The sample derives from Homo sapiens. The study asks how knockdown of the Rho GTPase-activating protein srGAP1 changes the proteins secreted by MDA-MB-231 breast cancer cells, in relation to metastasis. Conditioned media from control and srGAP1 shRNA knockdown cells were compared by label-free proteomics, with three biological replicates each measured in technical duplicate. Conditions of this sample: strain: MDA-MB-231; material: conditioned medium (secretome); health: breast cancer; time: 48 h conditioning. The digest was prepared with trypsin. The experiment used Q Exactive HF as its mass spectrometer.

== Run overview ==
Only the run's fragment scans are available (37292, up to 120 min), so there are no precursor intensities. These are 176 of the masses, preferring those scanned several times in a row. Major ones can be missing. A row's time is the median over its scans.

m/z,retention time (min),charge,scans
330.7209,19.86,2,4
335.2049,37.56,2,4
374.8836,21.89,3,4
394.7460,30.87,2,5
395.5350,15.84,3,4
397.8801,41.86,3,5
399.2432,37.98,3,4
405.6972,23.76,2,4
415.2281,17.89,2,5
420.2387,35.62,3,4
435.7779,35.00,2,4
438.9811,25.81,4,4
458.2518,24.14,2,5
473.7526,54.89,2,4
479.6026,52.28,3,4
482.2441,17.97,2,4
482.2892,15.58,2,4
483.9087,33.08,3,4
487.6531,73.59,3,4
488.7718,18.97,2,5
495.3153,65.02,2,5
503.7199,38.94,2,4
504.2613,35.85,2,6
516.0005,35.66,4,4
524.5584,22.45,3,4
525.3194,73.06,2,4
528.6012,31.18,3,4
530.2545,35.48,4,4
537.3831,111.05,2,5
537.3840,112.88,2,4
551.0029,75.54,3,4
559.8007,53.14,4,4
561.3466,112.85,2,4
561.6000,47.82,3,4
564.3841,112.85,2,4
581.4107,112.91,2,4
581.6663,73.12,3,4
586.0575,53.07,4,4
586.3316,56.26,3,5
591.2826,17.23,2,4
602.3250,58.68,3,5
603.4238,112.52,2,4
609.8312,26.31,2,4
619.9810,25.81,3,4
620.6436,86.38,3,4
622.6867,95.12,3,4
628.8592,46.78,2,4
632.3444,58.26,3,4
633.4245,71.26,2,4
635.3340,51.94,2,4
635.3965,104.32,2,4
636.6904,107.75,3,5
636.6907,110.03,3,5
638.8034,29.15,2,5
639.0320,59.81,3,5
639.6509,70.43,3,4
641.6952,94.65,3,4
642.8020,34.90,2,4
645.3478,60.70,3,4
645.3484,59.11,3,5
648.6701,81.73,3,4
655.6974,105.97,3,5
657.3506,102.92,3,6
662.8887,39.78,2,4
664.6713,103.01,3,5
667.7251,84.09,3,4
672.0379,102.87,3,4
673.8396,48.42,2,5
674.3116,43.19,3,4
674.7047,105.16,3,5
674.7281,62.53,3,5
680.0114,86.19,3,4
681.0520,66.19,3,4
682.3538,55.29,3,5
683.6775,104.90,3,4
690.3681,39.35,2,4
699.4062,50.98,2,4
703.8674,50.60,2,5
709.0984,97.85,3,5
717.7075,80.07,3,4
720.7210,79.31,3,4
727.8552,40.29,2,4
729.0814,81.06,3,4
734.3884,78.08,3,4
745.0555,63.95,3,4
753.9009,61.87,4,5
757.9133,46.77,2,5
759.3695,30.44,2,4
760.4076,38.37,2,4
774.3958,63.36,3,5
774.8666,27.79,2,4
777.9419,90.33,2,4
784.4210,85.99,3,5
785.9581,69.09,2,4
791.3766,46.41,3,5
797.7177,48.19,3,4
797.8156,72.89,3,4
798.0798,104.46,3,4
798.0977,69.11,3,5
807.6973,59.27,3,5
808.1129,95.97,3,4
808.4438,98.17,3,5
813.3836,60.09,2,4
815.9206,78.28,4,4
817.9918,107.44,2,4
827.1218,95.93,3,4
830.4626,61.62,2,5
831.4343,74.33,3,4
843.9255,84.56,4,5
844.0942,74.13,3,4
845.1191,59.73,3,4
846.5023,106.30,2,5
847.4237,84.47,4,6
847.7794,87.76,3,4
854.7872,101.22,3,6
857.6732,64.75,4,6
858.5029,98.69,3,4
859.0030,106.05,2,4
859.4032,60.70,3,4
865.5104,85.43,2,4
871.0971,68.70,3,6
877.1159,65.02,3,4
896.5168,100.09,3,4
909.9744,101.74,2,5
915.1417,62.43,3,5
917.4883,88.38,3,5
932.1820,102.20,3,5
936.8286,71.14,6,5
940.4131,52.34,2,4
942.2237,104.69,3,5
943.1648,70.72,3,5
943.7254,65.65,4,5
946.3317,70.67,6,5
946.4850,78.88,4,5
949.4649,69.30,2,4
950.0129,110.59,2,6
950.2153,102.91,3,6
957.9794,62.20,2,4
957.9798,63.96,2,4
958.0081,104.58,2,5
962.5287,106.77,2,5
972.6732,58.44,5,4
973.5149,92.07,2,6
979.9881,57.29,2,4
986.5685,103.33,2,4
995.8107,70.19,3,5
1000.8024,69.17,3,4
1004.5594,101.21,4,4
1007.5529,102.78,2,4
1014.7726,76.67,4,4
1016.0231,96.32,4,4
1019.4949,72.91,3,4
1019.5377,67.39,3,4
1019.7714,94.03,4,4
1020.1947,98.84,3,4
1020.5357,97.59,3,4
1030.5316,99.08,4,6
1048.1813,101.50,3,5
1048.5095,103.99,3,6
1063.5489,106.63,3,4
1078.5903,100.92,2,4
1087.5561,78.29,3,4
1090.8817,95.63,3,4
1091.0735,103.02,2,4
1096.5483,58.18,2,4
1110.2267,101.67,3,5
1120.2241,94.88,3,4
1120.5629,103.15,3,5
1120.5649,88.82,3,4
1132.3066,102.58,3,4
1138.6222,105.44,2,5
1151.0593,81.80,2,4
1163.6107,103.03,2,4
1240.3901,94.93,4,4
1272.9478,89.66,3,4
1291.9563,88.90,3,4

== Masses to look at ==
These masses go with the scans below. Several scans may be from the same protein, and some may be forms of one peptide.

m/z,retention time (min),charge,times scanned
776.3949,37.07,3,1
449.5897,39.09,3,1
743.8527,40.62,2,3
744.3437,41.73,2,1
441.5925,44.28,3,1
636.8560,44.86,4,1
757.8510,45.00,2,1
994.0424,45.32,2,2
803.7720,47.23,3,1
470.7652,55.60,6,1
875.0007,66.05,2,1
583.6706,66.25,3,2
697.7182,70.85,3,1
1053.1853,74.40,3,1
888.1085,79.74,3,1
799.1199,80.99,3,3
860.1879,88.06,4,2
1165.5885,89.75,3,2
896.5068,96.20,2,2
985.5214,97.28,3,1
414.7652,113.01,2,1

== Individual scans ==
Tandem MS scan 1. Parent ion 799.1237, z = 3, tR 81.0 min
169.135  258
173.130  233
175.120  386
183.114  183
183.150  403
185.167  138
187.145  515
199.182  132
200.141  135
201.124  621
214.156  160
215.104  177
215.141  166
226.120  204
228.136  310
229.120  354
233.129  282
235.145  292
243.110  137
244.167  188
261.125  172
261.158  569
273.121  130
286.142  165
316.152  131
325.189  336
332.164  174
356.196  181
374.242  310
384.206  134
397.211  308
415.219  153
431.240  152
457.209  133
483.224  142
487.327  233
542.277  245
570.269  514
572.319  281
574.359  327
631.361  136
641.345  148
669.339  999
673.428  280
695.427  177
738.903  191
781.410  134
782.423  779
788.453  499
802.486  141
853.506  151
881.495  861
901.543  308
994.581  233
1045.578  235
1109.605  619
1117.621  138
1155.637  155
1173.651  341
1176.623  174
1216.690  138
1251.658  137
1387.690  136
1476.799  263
Explained peaks: y2 +NK (261.158); y3 +L (374.242); y4 +L (487.327); y4²⁺ (244.167); y5 +S (574.359); y6 +V (673.428); y7 +D (788.453); y8 +L (901.543); y12 (1173.651); b3 +ADV (286.142); b5 +FH (570.269); b6 +V (669.339); b7 +L (782.423); b8 +V (881.495); b9 +I (994.581); b10 +D (1109.605); y12-H2O (1155.637); b12-H2O²⁺ (631.361); b15-H2O (1476.799); b15-H2O²⁺ (738.903); a5 (542.277); a6 (641.345); int SL-CO (173.130); int SL-H2O (183.114); int TL-CO (187.145); int LN-CO (200.141); int SL (201.124); int DV (215.104); int TL (215.141); int LN (228.136); int ID (229.120); int GGGT (273.121); int VFH (384.206); int LDVS (415.219)
First choice: ADVFHVLVIDLGGGTLDVSLLNK [99%]
From: Heat shock 70 kDa protein 13 (HSPA13, P48723)

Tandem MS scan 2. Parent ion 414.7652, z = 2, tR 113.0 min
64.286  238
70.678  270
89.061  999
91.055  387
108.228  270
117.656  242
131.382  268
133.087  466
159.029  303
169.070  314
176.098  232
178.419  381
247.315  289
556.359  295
Explained peaks: y4 (556.359)
First choice: KSGRKPR [60%]; else something unlisted [40%]
From: Protein TBATA (TBATA, Q96M53), if the peptide is right

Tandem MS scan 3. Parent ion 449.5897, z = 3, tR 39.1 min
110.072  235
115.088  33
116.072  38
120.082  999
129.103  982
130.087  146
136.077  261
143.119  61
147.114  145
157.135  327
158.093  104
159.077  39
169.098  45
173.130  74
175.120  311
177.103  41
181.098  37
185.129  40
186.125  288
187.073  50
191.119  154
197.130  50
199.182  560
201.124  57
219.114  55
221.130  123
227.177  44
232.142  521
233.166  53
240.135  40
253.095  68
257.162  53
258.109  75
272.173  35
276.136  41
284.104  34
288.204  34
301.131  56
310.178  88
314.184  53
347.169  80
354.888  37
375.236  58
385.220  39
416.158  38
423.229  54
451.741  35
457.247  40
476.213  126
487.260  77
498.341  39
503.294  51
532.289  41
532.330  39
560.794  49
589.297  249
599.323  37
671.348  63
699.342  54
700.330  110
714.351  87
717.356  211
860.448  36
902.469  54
Explained peaks: y1 +R (175.120); y2 +G (232.142); y3 +D (347.169); y4 +E (476.213); y5 +L (589.297); y6 +Q (717.356); y7²⁺ +K (423.229); y8 +G (902.469); y8²⁺ (451.741); y9²⁺ +A (487.260); y10²⁺ +F (560.794); b2 +LI (227.177); y1-NH3 (158.093); y6-H2O (699.342); y6-NH3 (700.330); a2 (199.182); int GK (186.125); int FA-CO (191.119); int FA (219.114); int KQ (257.162); int FAG (276.136); int GKQ (314.184); int AGKQ (385.220); imm. F (120.082)
First choice: LIFAGKQLEDGR [99%]
From: Ubiquitin-ribosomal protein eS31 fusion protein (RPS27A, P62979) (or a close relative)

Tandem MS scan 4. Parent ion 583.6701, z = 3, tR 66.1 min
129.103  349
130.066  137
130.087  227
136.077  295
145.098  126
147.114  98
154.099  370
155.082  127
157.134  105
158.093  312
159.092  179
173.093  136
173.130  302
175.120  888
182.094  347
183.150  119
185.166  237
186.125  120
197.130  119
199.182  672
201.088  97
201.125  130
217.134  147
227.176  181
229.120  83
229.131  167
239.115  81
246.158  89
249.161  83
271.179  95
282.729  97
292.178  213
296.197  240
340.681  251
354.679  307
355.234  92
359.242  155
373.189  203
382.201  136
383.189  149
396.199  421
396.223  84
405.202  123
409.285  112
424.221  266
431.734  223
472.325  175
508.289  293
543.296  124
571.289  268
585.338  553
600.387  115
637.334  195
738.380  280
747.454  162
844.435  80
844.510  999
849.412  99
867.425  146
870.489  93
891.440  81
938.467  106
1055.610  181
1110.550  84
Explained peaks: y1 +R (175.120); y4 +GYL (508.289); y5 +E (637.334); y6 +T (738.380); y7 +E (867.425); y8 +A (938.467); y10 +AT (1110.550); b2 +LL (227.176); y1-NH3 (158.093); y2-NH3 (271.179); y7-H2O (849.412); a2 (199.182); imm. Y (136.077)
First choice: LLVITVATAETEGYLR [99%]
From: Multifunctional procollagen lysine hydroxylase and glycosyltransferase LH3 (PLOD3, O60568)

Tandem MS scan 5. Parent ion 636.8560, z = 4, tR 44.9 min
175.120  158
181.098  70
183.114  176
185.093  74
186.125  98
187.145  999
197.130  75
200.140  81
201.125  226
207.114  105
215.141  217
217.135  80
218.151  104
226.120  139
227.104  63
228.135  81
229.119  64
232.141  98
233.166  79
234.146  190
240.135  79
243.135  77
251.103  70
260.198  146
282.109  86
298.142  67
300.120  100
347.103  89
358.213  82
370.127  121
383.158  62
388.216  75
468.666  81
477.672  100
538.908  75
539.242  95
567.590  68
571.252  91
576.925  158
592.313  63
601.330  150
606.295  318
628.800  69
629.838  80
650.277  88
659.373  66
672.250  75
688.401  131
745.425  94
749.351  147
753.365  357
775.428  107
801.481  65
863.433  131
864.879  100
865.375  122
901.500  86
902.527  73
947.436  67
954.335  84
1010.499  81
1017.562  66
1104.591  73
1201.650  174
Explained peaks: y2 +AK (218.151); y6 (688.401); y7 +I (801.481); y8 +T (902.527); y9 +D (1017.562); y10 +S (1104.591); y11 +P (1201.650); y11²⁺ (601.330); b2 +TL (215.141); b6 (659.373); y2-H2O (200.140); y2-NH3 (201.125); y11-H2O²⁺ (592.313); b2-H2O (197.130); a2 (187.145); int PSD-H2O (282.109); int PSD (300.120)
First choice: TLTGK[+57.0215]TITLEVEPSDTIENVKAK [20%]; else [+57.0215]-TLTGKTITLEVEPSDTIENVKAK [10%]; else something unlisted [70%]
Same sequence; the site is what is uncertain.
From: Ubiquitin-ribosomal protein eS31 fusion protein (RPS27A, P62979) (or a close relative), if the peptide is right

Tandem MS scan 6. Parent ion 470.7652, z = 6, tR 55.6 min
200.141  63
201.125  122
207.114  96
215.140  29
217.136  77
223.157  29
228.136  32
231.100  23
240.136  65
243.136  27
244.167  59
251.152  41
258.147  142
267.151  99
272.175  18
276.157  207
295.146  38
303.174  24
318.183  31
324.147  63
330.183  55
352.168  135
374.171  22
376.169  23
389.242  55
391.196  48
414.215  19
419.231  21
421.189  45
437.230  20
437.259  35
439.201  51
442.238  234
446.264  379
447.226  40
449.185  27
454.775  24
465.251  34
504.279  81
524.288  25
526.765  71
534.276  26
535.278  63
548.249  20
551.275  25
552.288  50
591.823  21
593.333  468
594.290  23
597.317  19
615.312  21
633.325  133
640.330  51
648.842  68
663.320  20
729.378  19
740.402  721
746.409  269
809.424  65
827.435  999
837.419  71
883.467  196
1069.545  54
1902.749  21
Explained peaks: nothing assigned
First choice: unassigned

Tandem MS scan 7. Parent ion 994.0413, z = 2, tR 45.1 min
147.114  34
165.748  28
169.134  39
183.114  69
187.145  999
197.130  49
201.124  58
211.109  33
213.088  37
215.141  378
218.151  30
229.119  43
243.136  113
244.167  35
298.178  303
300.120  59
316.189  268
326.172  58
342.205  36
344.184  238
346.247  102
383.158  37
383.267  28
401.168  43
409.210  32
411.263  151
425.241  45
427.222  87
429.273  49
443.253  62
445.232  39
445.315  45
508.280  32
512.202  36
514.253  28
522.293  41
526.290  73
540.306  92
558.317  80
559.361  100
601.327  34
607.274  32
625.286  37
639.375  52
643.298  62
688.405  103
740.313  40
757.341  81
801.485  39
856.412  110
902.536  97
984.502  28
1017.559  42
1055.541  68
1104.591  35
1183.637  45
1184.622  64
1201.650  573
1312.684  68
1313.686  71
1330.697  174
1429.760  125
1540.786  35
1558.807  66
Explained peaks: y1 +K (147.114); y2 +A (218.151); y3 +K (346.247); y4 +V (445.315); y5 +N (559.361); y6 +E (688.405); y7 +I (801.485); y8 +T (902.536); y9 +D (1017.559); y10 +S (1104.591); y11 +P (1201.650); y11²⁺ (601.327); y12 +E (1330.697); y13 +V (1429.760); y14 +E (1558.807); b2 +TI (215.141); b3 +T (316.189); b4 +L (429.273); b5 +E (558.317); y2-NH3 (201.124); y11-H2O (1183.637); y11-NH3 (1184.622); y12-H2O (1312.684); y14-H2O (1540.786); b2-H2O (197.130); b3-H2O (298.178); b4-H2O (411.263); b5-H2O (540.306); b6-H2O (639.375); a2 (187.145); int EV-H2O (211.109); int EV (229.119); int LE (243.136); int PSD (300.120); int VEP (326.172); int LEV (342.205); int TLE (344.184); int PSDT (401.168); int TLEV (443.253); int PSDTI (514.253); int PSDTIE (643.298); y12-H2O isotope (1313.686)
First choice: TITLEVEPSDTIENVKAK [99%]
From: Ubiquitin-ribosomal protein eS31 fusion protein (RPS27A, P62979) (or a close relative)

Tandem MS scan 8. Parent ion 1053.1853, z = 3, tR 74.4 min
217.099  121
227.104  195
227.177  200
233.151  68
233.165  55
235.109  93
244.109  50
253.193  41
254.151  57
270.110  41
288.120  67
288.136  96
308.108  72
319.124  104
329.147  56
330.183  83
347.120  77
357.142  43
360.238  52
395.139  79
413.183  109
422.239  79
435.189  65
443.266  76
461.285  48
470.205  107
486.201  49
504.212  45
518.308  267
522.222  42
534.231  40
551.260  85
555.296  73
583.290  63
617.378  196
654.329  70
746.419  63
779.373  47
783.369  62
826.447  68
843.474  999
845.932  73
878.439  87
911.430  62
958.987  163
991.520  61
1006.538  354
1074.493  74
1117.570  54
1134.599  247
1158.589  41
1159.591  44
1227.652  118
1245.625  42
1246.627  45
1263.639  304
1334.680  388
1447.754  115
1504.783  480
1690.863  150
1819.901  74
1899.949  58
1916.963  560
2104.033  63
Explained peaks: y3 +GKR (360.238); y4 +T (461.285); y5 +G (518.308); y6 +V (617.378); y7 +E (746.419); y8 +P (843.474); y8²⁺ (422.239); y9 +Y (1006.538); y10 +Q (1134.599); y11 +E (1263.639); y12 +A (1334.680); y13 +L (1447.754); y14 +G (1504.783); y15 +W (1690.863); y15²⁺ (845.932); y16 +E (1819.901); y17 +P (1916.963); y17²⁺ (958.987); b2 +LL (227.177); y8-NH3 (826.447); y10-NH3 (1117.570); y11-H2O (1245.625); y17-NH3 (1899.949); b4-H2O (443.266); int FS-H2O (217.099); int PE (227.104); int FS (235.109); int WG (244.109); int SAE-H2O (270.110); int SAE (288.120); int FC[+57.0215] (308.108); int C[+57.0215]W-CO (319.124); int AEQ (329.147); int C[+57.0215]W (347.120); int SFC[+57.0215] (395.139); int WPE (413.183); int FSAE (435.189); int PEWG (470.205); int PEWGL (583.290); int PEWGLA (654.329); y11-H2O isotope (1246.627)
First choice: LLFSAESFC[+57.0215]WPEWGLAEQYPEVGTGKR [99%]
From: Multifunctional procollagen lysine hydroxylase and glycosyltransferase LH3 (PLOD3, O60568)

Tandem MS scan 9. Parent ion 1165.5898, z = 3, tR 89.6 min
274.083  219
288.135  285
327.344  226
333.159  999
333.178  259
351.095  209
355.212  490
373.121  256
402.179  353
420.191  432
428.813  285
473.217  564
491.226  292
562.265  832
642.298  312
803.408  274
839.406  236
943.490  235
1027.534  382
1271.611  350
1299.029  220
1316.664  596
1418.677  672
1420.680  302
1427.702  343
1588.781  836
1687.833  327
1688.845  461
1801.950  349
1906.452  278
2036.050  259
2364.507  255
Explained peaks: y3 +HAK (355.212); y9 (1027.534); y11 +ED (1271.611); y12 +F (1418.677); y14 +GL (1588.781); y15 +V (1687.833); b2 +[+57.0215]-FQ (333.159); b3 +S (420.191); b4 +A (491.226); b5 +A (562.265); b8 +IGA (803.408); b3-H2O (402.179); b4-H2O (473.217); y15 isotope (1688.845)
First choice: [+57.0215]-FQSAAIGALQEASEAYLVGLFEDTNLC[+57.0215]AIHAK [40%]; else something unlisted [60%]
From: Histone H3.3 (H3-3A, P84243), if the peptide is right

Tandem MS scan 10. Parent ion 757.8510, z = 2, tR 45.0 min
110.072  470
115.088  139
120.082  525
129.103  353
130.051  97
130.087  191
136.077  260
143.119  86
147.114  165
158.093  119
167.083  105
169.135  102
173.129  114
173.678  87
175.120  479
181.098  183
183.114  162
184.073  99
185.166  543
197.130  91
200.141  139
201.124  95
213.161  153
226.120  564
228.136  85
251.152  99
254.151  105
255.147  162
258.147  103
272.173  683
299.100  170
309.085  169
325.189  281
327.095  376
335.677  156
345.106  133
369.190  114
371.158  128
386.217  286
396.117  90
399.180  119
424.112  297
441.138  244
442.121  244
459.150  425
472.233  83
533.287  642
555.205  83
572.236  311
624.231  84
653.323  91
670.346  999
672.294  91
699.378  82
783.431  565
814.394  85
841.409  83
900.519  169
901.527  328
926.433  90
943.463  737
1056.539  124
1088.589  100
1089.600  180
Explained peaks: y1 +R (175.120); y2 +P (272.173); y3 +N (386.217); y4 +F (533.287); y5 +H (670.346); y6 +L (783.431); y7 +C[+57.0215] (943.463); y7²⁺ (472.233); y8 +L (1056.539); b3 +[+27.9949]-DSN (345.106); b4 +N (459.150); b5 +L (572.236); y1-NH3 (158.093); y2-NH3 (255.147); y3-NH3 (369.190); y5-NH3 (653.323); y7-NH3 (926.433); b3-H2O (327.095); b4-H2O (441.138); b4-NH3 (442.121); b5-NH3 (555.205); int NL-CO (200.141); int NL (228.136); int LH (251.152); int HFN (399.180); imm. H (110.072); imm. F (120.082)
First choice: [+27.9949]-DSNNLC[+57.0215]LHFNPR [80%]; else DS[+27.9949]NNLC[+57.0215]LHFNPR [10%]; else something unlisted [10%]
Same sequence; the site is what is uncertain.
From: Galectin-1 (LGALS1, P09382)

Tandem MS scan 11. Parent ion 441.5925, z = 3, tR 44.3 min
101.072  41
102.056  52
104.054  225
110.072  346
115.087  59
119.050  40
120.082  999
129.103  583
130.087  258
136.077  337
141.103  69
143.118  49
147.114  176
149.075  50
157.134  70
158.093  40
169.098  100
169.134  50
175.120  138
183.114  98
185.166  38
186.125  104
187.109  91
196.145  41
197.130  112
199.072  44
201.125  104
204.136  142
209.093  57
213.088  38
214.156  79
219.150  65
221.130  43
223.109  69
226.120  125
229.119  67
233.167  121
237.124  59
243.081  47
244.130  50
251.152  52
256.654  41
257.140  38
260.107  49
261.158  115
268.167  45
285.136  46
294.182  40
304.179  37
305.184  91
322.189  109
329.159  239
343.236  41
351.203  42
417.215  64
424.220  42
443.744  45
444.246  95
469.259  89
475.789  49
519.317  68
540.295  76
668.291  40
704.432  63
Explained peaks: y1 +K (147.114); y2 +G (204.136); y3 +T (305.184); y5 +TL (519.317); y6 +K[+57.0215] (704.432); y8²⁺ +FV (475.789); b2 +MQ (260.107); y1-H2O (129.103); y1-NH3 (130.087); y2-H2O (186.125); y2-NH3 (187.109); y4-NH3²⁺ (201.125); b2-NH3 (243.081); b7-H2O²⁺ (444.246); imm. Q (101.072); imm. M (104.054); imm. F (120.082)
First choice: MQIFVK[+57.0215]TLTGK [90%]
From: Ubiquitin-ribosomal protein eS31 fusion protein (RPS27A, P62979) (or a close relative)

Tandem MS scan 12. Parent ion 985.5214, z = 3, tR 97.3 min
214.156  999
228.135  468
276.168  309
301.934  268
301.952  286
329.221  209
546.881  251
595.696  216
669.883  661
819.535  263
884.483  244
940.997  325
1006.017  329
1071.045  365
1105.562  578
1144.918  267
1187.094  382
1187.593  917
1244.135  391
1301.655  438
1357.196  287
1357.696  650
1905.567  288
Explained peaks: y11²⁺ (669.883); y16²⁺ (940.997); y19²⁺ +AEE (1105.562); y20²⁺ +Y (1187.094); y23²⁺ +LNL (1357.196); a2 (214.156); y20²⁺ isotope (1187.593); y23²⁺ isotope (1357.696)
First choice: QILNLYAEENAIEDTIFYLGEALRR [60%]; else something unlisted [40%]
From: Tumor susceptibility gene 101 protein (TSG101, Q99816), if the peptide is right

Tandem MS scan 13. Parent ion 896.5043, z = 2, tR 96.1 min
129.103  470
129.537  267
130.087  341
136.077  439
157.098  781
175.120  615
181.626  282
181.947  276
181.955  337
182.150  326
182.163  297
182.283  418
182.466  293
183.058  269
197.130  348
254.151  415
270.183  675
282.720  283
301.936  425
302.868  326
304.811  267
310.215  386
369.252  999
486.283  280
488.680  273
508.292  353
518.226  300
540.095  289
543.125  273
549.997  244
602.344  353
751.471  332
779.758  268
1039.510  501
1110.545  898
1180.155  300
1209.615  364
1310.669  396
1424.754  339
Against scan 4, this peptide measures about 43.01 Da heavier. Shared peaks include that scan's y1, y4 and y10. Shifted by that mass: scan 4's b2 to 270.183.
Explained peaks: y1 +R (175.120); y4 +GYL (508.292); y9 (1039.510); y10 +A (1110.545); y11 +V (1209.615); y12 +T (1310.669); b1 +[+43.0058]-L (157.098); b2 +L (270.183); b3 +V (369.252); a1 (129.103); imm. Y (136.077)
First choice: [+43.0058]-LLVITVATAETEGYLR [85%]; else something unlisted [15%]
From: Multifunctional procollagen lysine hydroxylase and glycosyltransferase LH3 (PLOD3, O60568)

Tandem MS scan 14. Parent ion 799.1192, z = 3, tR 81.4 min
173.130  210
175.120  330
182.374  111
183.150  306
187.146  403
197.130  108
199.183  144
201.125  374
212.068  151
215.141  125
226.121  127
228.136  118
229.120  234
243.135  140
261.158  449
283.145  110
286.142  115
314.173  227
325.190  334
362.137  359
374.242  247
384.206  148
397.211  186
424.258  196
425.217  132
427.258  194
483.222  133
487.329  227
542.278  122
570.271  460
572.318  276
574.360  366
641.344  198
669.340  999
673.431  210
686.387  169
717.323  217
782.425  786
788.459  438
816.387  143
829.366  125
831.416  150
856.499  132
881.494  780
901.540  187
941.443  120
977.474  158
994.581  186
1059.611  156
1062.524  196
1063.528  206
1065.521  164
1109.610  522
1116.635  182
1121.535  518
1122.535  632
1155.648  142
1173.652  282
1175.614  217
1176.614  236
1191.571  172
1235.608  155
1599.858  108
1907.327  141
Same precursor as scan 1 and at about the same time. The peaks in common include that scan's y2, y3, y4, y5, y6, y7, y8 and y12.
Explained peaks: y2 +NK (261.158); y3 +L (374.242); y4 +L (487.329); y5 +S (574.360); y6 +V (673.431); y7 +D (788.459); y8 +L (901.540); y10 +GT (1059.611); y11 +G (1116.635); y12 +G (1173.652); b3 +ADV (286.142); b5 +FH (570.271); b6 +V (669.340); b7 +L (782.425); b8 +V (881.494); b9 +I (994.581); b10 +D (1109.610); y12-H2O (1155.648); a5 (542.278); a6 (641.344); int SL-CO (173.130); int TL-CO (187.146); int TL-H2O (197.130); int SL (201.125); int TL (215.141); int LN (228.136); int ID (229.120); int VFH (384.206)
First choice: ADVFHVLVIDLGGGTLDVSLLNK [99%]
From: Heat shock 70 kDa protein 13 (HSPA13, P48723)

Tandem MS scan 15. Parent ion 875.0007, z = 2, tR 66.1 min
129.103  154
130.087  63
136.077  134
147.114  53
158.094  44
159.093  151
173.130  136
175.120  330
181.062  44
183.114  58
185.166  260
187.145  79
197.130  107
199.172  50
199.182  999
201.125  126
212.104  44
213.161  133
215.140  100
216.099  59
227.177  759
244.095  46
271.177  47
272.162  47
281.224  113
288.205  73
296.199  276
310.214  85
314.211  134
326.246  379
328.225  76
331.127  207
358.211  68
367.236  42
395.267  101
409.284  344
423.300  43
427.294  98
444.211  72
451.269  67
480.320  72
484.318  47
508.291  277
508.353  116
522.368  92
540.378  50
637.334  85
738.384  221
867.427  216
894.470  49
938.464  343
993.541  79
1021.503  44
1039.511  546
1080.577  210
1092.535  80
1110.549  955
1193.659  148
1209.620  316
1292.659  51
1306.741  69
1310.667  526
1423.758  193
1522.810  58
Same neutral mass as scan 4, in a different charge state and at about the same time. The peaks in common include that scan's b2, y1, y4, y5, y6, y7, y8 and y10.
Explained peaks: y1 +R (175.120); y2 +L (288.205); y3 +Y (451.269); y4 +G (508.291); y5 +E (637.334); y6 +T (738.384); y7 +E (867.427); y8 +A (938.464); y9 +T (1039.511); y10 +A (1110.549); y11 +V (1209.620); y12 +T (1310.667); y13 +I (1423.758); y14 +V (1522.810); b2 +LL (227.177); b3 +V (326.246); b5 +IT (540.378); y1-NH3 (158.094); y2-NH3 (271.177); y9-H2O (1021.503); y10-H2O (1092.535); y12-H2O (1292.659); b5-H2O (522.368); a2 (199.182); int TV-CO (173.130); int TV-H2O (183.114); int LV-CO (185.166); int IT-CO (187.145); int IT-H2O (197.130); int TV (201.125); int LV (213.161); int IT (215.140); int TVA (272.162); int VIT-H2O (296.199); int VIT (314.211); int LVIT (427.294); imm. Y (136.077)
First choice: LLVITVATAETEGYLR [99%]
From: Multifunctional procollagen lysine hydroxylase and glycosyltransferase LH3 (PLOD3, O60568)
Probably mixed in: SQDILLSVENTVIYR [z=2] - b2 (216.099); b3 (331.127); b4 (444.211); y7 (894.470); y8 (993.541); y9 (1080.577); y10 (1193.659); y11 (1306.741)

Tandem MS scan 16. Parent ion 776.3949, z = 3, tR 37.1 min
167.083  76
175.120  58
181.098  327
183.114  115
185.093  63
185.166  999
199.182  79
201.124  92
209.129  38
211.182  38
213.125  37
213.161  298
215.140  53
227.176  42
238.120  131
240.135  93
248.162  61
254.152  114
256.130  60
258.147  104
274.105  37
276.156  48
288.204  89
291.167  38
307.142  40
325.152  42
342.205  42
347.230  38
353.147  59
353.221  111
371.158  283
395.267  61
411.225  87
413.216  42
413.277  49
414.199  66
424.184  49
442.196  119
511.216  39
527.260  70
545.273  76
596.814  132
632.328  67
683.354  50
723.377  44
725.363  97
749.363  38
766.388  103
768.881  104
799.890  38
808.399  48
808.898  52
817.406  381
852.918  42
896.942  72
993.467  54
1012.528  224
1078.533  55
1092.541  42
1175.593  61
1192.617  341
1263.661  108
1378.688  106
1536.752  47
Explained peaks: y1 +R (175.120); y10 (1078.533); b2 +IT (215.140); b12 (1378.688); b13²⁺ +A (725.363)
First choice: ITDEFIEKSVSEALASFNGNR [90%]
From: LIX1-like protein (LIX1L, Q8IVB5)

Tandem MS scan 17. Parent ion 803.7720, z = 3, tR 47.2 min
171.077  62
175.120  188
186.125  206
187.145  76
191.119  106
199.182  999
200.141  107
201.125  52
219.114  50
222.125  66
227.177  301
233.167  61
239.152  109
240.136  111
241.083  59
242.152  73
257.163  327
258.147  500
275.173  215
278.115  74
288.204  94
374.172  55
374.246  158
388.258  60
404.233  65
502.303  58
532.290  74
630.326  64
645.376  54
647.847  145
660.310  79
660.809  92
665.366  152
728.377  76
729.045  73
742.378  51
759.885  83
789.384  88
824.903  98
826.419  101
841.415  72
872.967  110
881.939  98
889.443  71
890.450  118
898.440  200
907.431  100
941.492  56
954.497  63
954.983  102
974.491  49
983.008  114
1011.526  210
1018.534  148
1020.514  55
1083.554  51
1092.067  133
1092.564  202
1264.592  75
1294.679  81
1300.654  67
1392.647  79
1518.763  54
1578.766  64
Compared with scan 3, the neutral mass is about 1062.55 Da heavier. The peaks in common include scan 3's b2. Shifted by that mass, divided by the ion's charge: scan 3's y2 to 1294.679 (y11 here), y8²⁺ to 983.008 (y17²⁺ here), y9²⁺ to 1018.534 (y18²⁺ here), y10²⁺ to 1092.067 (y19²⁺ here).
Explained peaks: y2 +QK (275.173); y3 +I (388.258); y5 +YN (665.366); y11 (1294.679); y11²⁺ (647.847); y14²⁺ +LED (826.419); y15²⁺ +Q (890.450); y17²⁺ +GK (983.008); y18²⁺ +A (1018.534); y19²⁺ +F (1092.067); y19³⁺ (728.377); b2 +LI (227.177); b3 +F (374.246); b5 +AG (502.303); b16²⁺ (872.967); b17²⁺ +Y (954.497); b18²⁺ +N (1011.526); y2-H2O (257.163); y2-NH3 (258.147); y15-NH3²⁺ (881.939); y17-NH3²⁺ (974.491); y19-NH3²⁺ (1083.554); a2 (199.182); int GK (186.125); int FA-CO (191.119); int LS (201.125); int FA (219.114); int QL (242.152); int YN (278.115); int FAGK (404.233); y19²⁺ isotope (1092.564)
First choice: LIFAGKQLEDGRTLSDYNIQK [99%]
From: Ubiquitin-ribosomal protein eS31 fusion protein (RPS27A, P62979) (or a close relative)

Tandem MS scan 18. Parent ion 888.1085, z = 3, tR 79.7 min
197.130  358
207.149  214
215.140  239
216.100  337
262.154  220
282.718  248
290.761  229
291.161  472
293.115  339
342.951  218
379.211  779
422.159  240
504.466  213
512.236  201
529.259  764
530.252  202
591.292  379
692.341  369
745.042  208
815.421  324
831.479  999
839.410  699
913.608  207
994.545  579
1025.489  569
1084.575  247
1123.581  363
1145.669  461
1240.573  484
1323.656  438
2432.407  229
Explained peaks: y3 +GFR (379.211); y5 +PD (591.292); y6 +T (692.341); y7 +F (839.410); y8 +W (1025.489); y10 +SQ (1240.573); b7 (831.479); b8 +Y (994.545); b9 +E (1123.581); b11 +EA (1323.656); int SQ (216.100); int YE (293.115); int YEE (422.159)
First choice: RLFTEALYEEAVSQWFTPDGFR [90%]
From: Protein-lysine N-trimethyltransferase SMYD5 (SMYD5, Q6GMV2)

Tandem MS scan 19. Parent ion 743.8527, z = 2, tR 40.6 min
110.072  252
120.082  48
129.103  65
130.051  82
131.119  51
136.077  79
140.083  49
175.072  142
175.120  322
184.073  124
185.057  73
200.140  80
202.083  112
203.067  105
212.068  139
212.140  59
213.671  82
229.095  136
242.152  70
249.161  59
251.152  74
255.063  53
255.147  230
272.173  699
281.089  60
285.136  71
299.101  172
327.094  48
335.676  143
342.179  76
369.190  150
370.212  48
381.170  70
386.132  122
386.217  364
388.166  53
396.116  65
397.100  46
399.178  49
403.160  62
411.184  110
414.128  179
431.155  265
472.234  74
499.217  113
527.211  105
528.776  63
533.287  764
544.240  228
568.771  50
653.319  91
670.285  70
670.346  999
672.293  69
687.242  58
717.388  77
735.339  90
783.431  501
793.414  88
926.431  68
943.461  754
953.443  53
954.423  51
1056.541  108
Explained peaks: y1 +R (175.120); y2 +P (272.173); y3 +N (386.217); y4 +F (533.287); y5 +H (670.346); y6 +L (783.431); y7 +C[+57.0215] (943.461); y7²⁺ (472.234); y8 +L (1056.541); y8²⁺ (528.776); b2 +DS (203.067); b4 +NN (431.155); b5 +L (544.240); b8 +C[+57.0215]LH (954.423); y2-NH3 (255.147); y3-NH3 (369.190); y5-NH3 (653.319); y7-NH3 (926.431); b2-H2O (185.057); b3-H2O (299.101); b4-NH3 (414.128); b5-NH3 (527.211); b6-NH3 (687.242); a2 (175.072); a4 (403.160); precursor-NH3²⁺ (735.339); int SN-H2O (184.073); int SN (202.083); int NN (229.095); int LH (251.152); int HF (285.136); int NNL (342.179); int NLC[+57.0215] (388.166); int HFN (399.178); int C[+57.0215]LH (411.184); imm. H (110.072); imm. F (120.082)
First choice: DSNNLC[+57.0215]LHFNPR [99%]
From: Galectin-1 (LGALS1, P09382)

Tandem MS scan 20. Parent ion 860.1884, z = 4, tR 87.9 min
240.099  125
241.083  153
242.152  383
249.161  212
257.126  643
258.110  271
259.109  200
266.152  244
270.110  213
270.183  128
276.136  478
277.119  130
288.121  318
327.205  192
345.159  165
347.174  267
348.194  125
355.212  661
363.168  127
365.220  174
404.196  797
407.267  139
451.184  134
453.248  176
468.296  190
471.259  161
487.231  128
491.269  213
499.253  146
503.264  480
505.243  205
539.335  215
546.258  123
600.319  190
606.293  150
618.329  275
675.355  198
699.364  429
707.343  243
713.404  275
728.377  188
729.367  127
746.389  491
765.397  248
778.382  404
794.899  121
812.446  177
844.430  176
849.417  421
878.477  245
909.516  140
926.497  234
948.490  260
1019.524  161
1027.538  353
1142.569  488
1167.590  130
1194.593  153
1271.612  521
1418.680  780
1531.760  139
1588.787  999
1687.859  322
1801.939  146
Explained peaks: y3 +HAK (355.212); y4 +I (468.296); y5 +A (539.335); y6 +C[+57.0215] (699.364); y7 +L (812.446); y8 +N (926.497); y9 +T (1027.538); y10 +D (1142.569); y11 +E (1271.612); y12 +F (1418.680); y13 +L (1531.760); y14 +G (1588.787); y14²⁺ (794.899); y15 +V (1687.859); y15²⁺ (844.430); b2 +FQ (276.136); b3 +S (363.168); b5 +AA (505.243); b6 +I (618.329); b7 +G (675.355); b8 +A (746.389); b2-NH3 (259.109); b3-H2O (345.159); b5-H2O (487.231); b6-H2O (600.319); b8-H2O (728.377); b8-NH3 (729.367); int QE-H2O (240.099); int LQ (242.152); int QE (258.110); int EAS-H2O (270.110); int LVG (270.183); int FE (277.119); int EAS (288.121); int AYL (348.194); int SEAY (451.184)
First choice: FQSAAIGALQEASEAYLVGLFEDTNLC[+57.0215]AIHAK [99%]
From: Histone H3.3 (H3-3A, P84243)

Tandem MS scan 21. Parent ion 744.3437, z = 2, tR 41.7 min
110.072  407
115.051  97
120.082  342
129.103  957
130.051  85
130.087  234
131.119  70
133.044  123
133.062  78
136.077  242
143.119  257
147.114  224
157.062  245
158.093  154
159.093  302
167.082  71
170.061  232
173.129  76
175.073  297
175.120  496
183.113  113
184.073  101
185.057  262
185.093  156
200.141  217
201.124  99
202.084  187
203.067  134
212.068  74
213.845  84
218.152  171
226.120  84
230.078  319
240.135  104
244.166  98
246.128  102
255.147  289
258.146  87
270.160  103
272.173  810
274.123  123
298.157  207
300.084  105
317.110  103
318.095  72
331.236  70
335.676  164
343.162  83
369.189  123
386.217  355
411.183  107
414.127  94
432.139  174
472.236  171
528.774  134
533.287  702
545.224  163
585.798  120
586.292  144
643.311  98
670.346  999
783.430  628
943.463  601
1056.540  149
Against scan 19, this peptide measures about 0.98 Da heavier. The peaks in common include scan 19's y3, y4, y5, y6, y7, y7²⁺, y8 and y8²⁺. Moved by the same mass: that scan's b4 to 432.139, b5 to 545.224.
Explained peaks: y1 +R (175.120); y2 +P (272.173); y3 +N (386.217); y4 +F (533.287); y5 +H (670.346); y6 +L (783.430); y7 +C[+57.0215] (943.463); y7²⁺ (472.236); y8 +L (1056.540); y8²⁺ (528.774); y9²⁺ +N (585.798); y10²⁺ +N[+0.9840] (643.311); b2 +DS (203.067); b3 +N[+0.9840] (318.095); b4 +N (432.139); b5 +L (545.224); y1-NH3 (158.093); y2-NH3 (255.147); y3-NH3 (369.189); b2-H2O (185.057); b3-H2O (300.084); b4-H2O (414.127); a2 (175.073); int N[+0.9840]N-CO (202.084); int N[+0.9840]N (230.078); int LC[+57.0215]-CO (246.128); int LC[+57.0215] (274.123); int SN[+0.9840]N (317.110); int N[+0.9840]NL (343.162); int C[+57.0215]LH (411.183); imm. H (110.072); imm. F (120.082); imm. C(cam) (133.044)
First choice: DSN[+0.9840]NLC[+57.0215]LHFNPR [85%]; else DSNN[+0.9840]LC[+57.0215]LHFNPR [10%]
Same sequence; the site is what is uncertain.
From: Galectin-1 (LGALS1, P09382)

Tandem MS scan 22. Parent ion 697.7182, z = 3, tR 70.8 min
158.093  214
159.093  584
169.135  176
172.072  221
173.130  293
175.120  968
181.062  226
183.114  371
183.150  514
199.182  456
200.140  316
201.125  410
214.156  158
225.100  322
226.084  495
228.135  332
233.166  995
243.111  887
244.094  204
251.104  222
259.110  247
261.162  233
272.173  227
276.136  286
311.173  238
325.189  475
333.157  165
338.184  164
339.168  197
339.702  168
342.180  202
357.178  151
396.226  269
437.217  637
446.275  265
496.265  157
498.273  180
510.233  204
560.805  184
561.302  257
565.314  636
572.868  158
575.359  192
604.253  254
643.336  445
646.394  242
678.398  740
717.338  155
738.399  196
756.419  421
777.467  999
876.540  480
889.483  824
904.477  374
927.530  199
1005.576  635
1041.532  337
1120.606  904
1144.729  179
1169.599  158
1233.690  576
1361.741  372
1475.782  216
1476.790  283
Explained peaks: y1 +R (175.120); y3 +FD (437.217); y4 +K (565.314); y5 +L (678.398); y5²⁺ (339.702); y6 +V (777.467); y7 +V (876.540); y8 +E (1005.576); y9 +D (1120.606); y9²⁺ (560.805); y10 +L (1233.690); y12 +GA (1361.741); y13 +N (1475.782); y13²⁺ (738.399); b2 +IF (261.162); y1-NH3 (158.093); a2 (233.166); int NGA (243.111); int NLN (342.180); int GALD (357.178); y13 isotope (1476.790)
First choice: IFQNLNGALDEVVLKFDR [99%]
From: Multifunctional procollagen lysine hydroxylase and glycosyltransferase LH3 (PLOD3, O60568)
Probably mixed in: LINQVLELQHTLEDLSAR [z=3] - y4 (446.275); y5 (561.302); y8 (904.477); y9 (1041.532); y10 (1169.599)

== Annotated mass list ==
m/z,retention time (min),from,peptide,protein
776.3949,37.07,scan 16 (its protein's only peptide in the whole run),ITDEFIEKSVSEALASFNGNR,LIX1L (rests on one peptide)
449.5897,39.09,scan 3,LIFAGKQLEDGR,RPS27A (or a close relative)
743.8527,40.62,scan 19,DSNNLC[+57.0215]LHFNPR,LGALS1
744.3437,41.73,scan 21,DSN[+0.9840]NLC[+57.0215]LHFNPR (site uncertain),LGALS1
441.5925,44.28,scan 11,MQIFVK[+57.0215]TLTGK,RPS27A (or a close relative)
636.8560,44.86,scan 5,TLTGK[+57.0215]TITLEVEPSDTIENVKAK (only a guess),"RPS27A (or a close relative), if the peptide is right"
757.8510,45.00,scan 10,[+27.9949]-DSNNLC[+57.0215]LHFNPR (site uncertain),LGALS1
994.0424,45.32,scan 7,TITLEVEPSDTIENVKAK,RPS27A (or a close relative)
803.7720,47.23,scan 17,LIFAGKQLEDGRTLSDYNIQK,RPS27A (or a close relative)
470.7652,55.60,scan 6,not assigned,-
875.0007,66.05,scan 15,LLVITVATAETEGYLR,PLOD3
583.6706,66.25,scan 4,LLVITVATAETEGYLR,PLOD3
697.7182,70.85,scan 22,IFQNLNGALDEVVLKFDR,PLOD3
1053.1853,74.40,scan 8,LLFSAESFC[+57.0215]WPEWGLAEQYPEVGTGKR,PLOD3
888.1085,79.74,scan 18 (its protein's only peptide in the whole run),RLFTEALYEEAVSQWFTPDGFR,SMYD5 (rests on one peptide)
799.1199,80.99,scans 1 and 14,ADVFHVLVIDLGGGTLDVSLLNK,HSPA13
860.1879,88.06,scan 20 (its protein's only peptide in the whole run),FQSAAIGALQEASEAYLVGLFEDTNLC[+57.0215]AIHAK,H3-3A (rests on one peptide)
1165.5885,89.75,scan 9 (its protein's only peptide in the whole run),[+57.0215]-FQSAAIGALQEASEAYLVGLFEDTNLC[+57.0215]AIHAK (only a guess),"H3-3A, if the peptide is right (rests on one peptide)"
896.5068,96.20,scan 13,[+43.0058]-LLVITVATAETEGYLR,PLOD3
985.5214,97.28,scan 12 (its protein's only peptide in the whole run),QILNLYAEENAIEDTIFYLGEALRR (uncertain),"TSG101, if the peptide is right (rests on one peptide)"
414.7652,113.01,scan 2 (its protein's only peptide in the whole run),KSGRKPR (uncertain),"TBATA, if the peptide is right (rests on one peptide)"

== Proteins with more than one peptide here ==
- Scans 3, 7, 11 and 17: 4 peptides of Ubiquitin-ribosomal protein eS31 fusion protein (RPS27A, P62979). These scans cover residues 1-29 and 43-63 of its 156 residues. Each could also come from a close relative. Scan 5 may belong here too.
- Scans 4, 8, 13, 15 and 22: 3 peptides of Multifunctional procollagen lysine hydroxylase and glycosyltransferase LH3 (PLOD3, O60568). These scans cover residues 39-54, 136-162 and 218-235 of its 738 residues.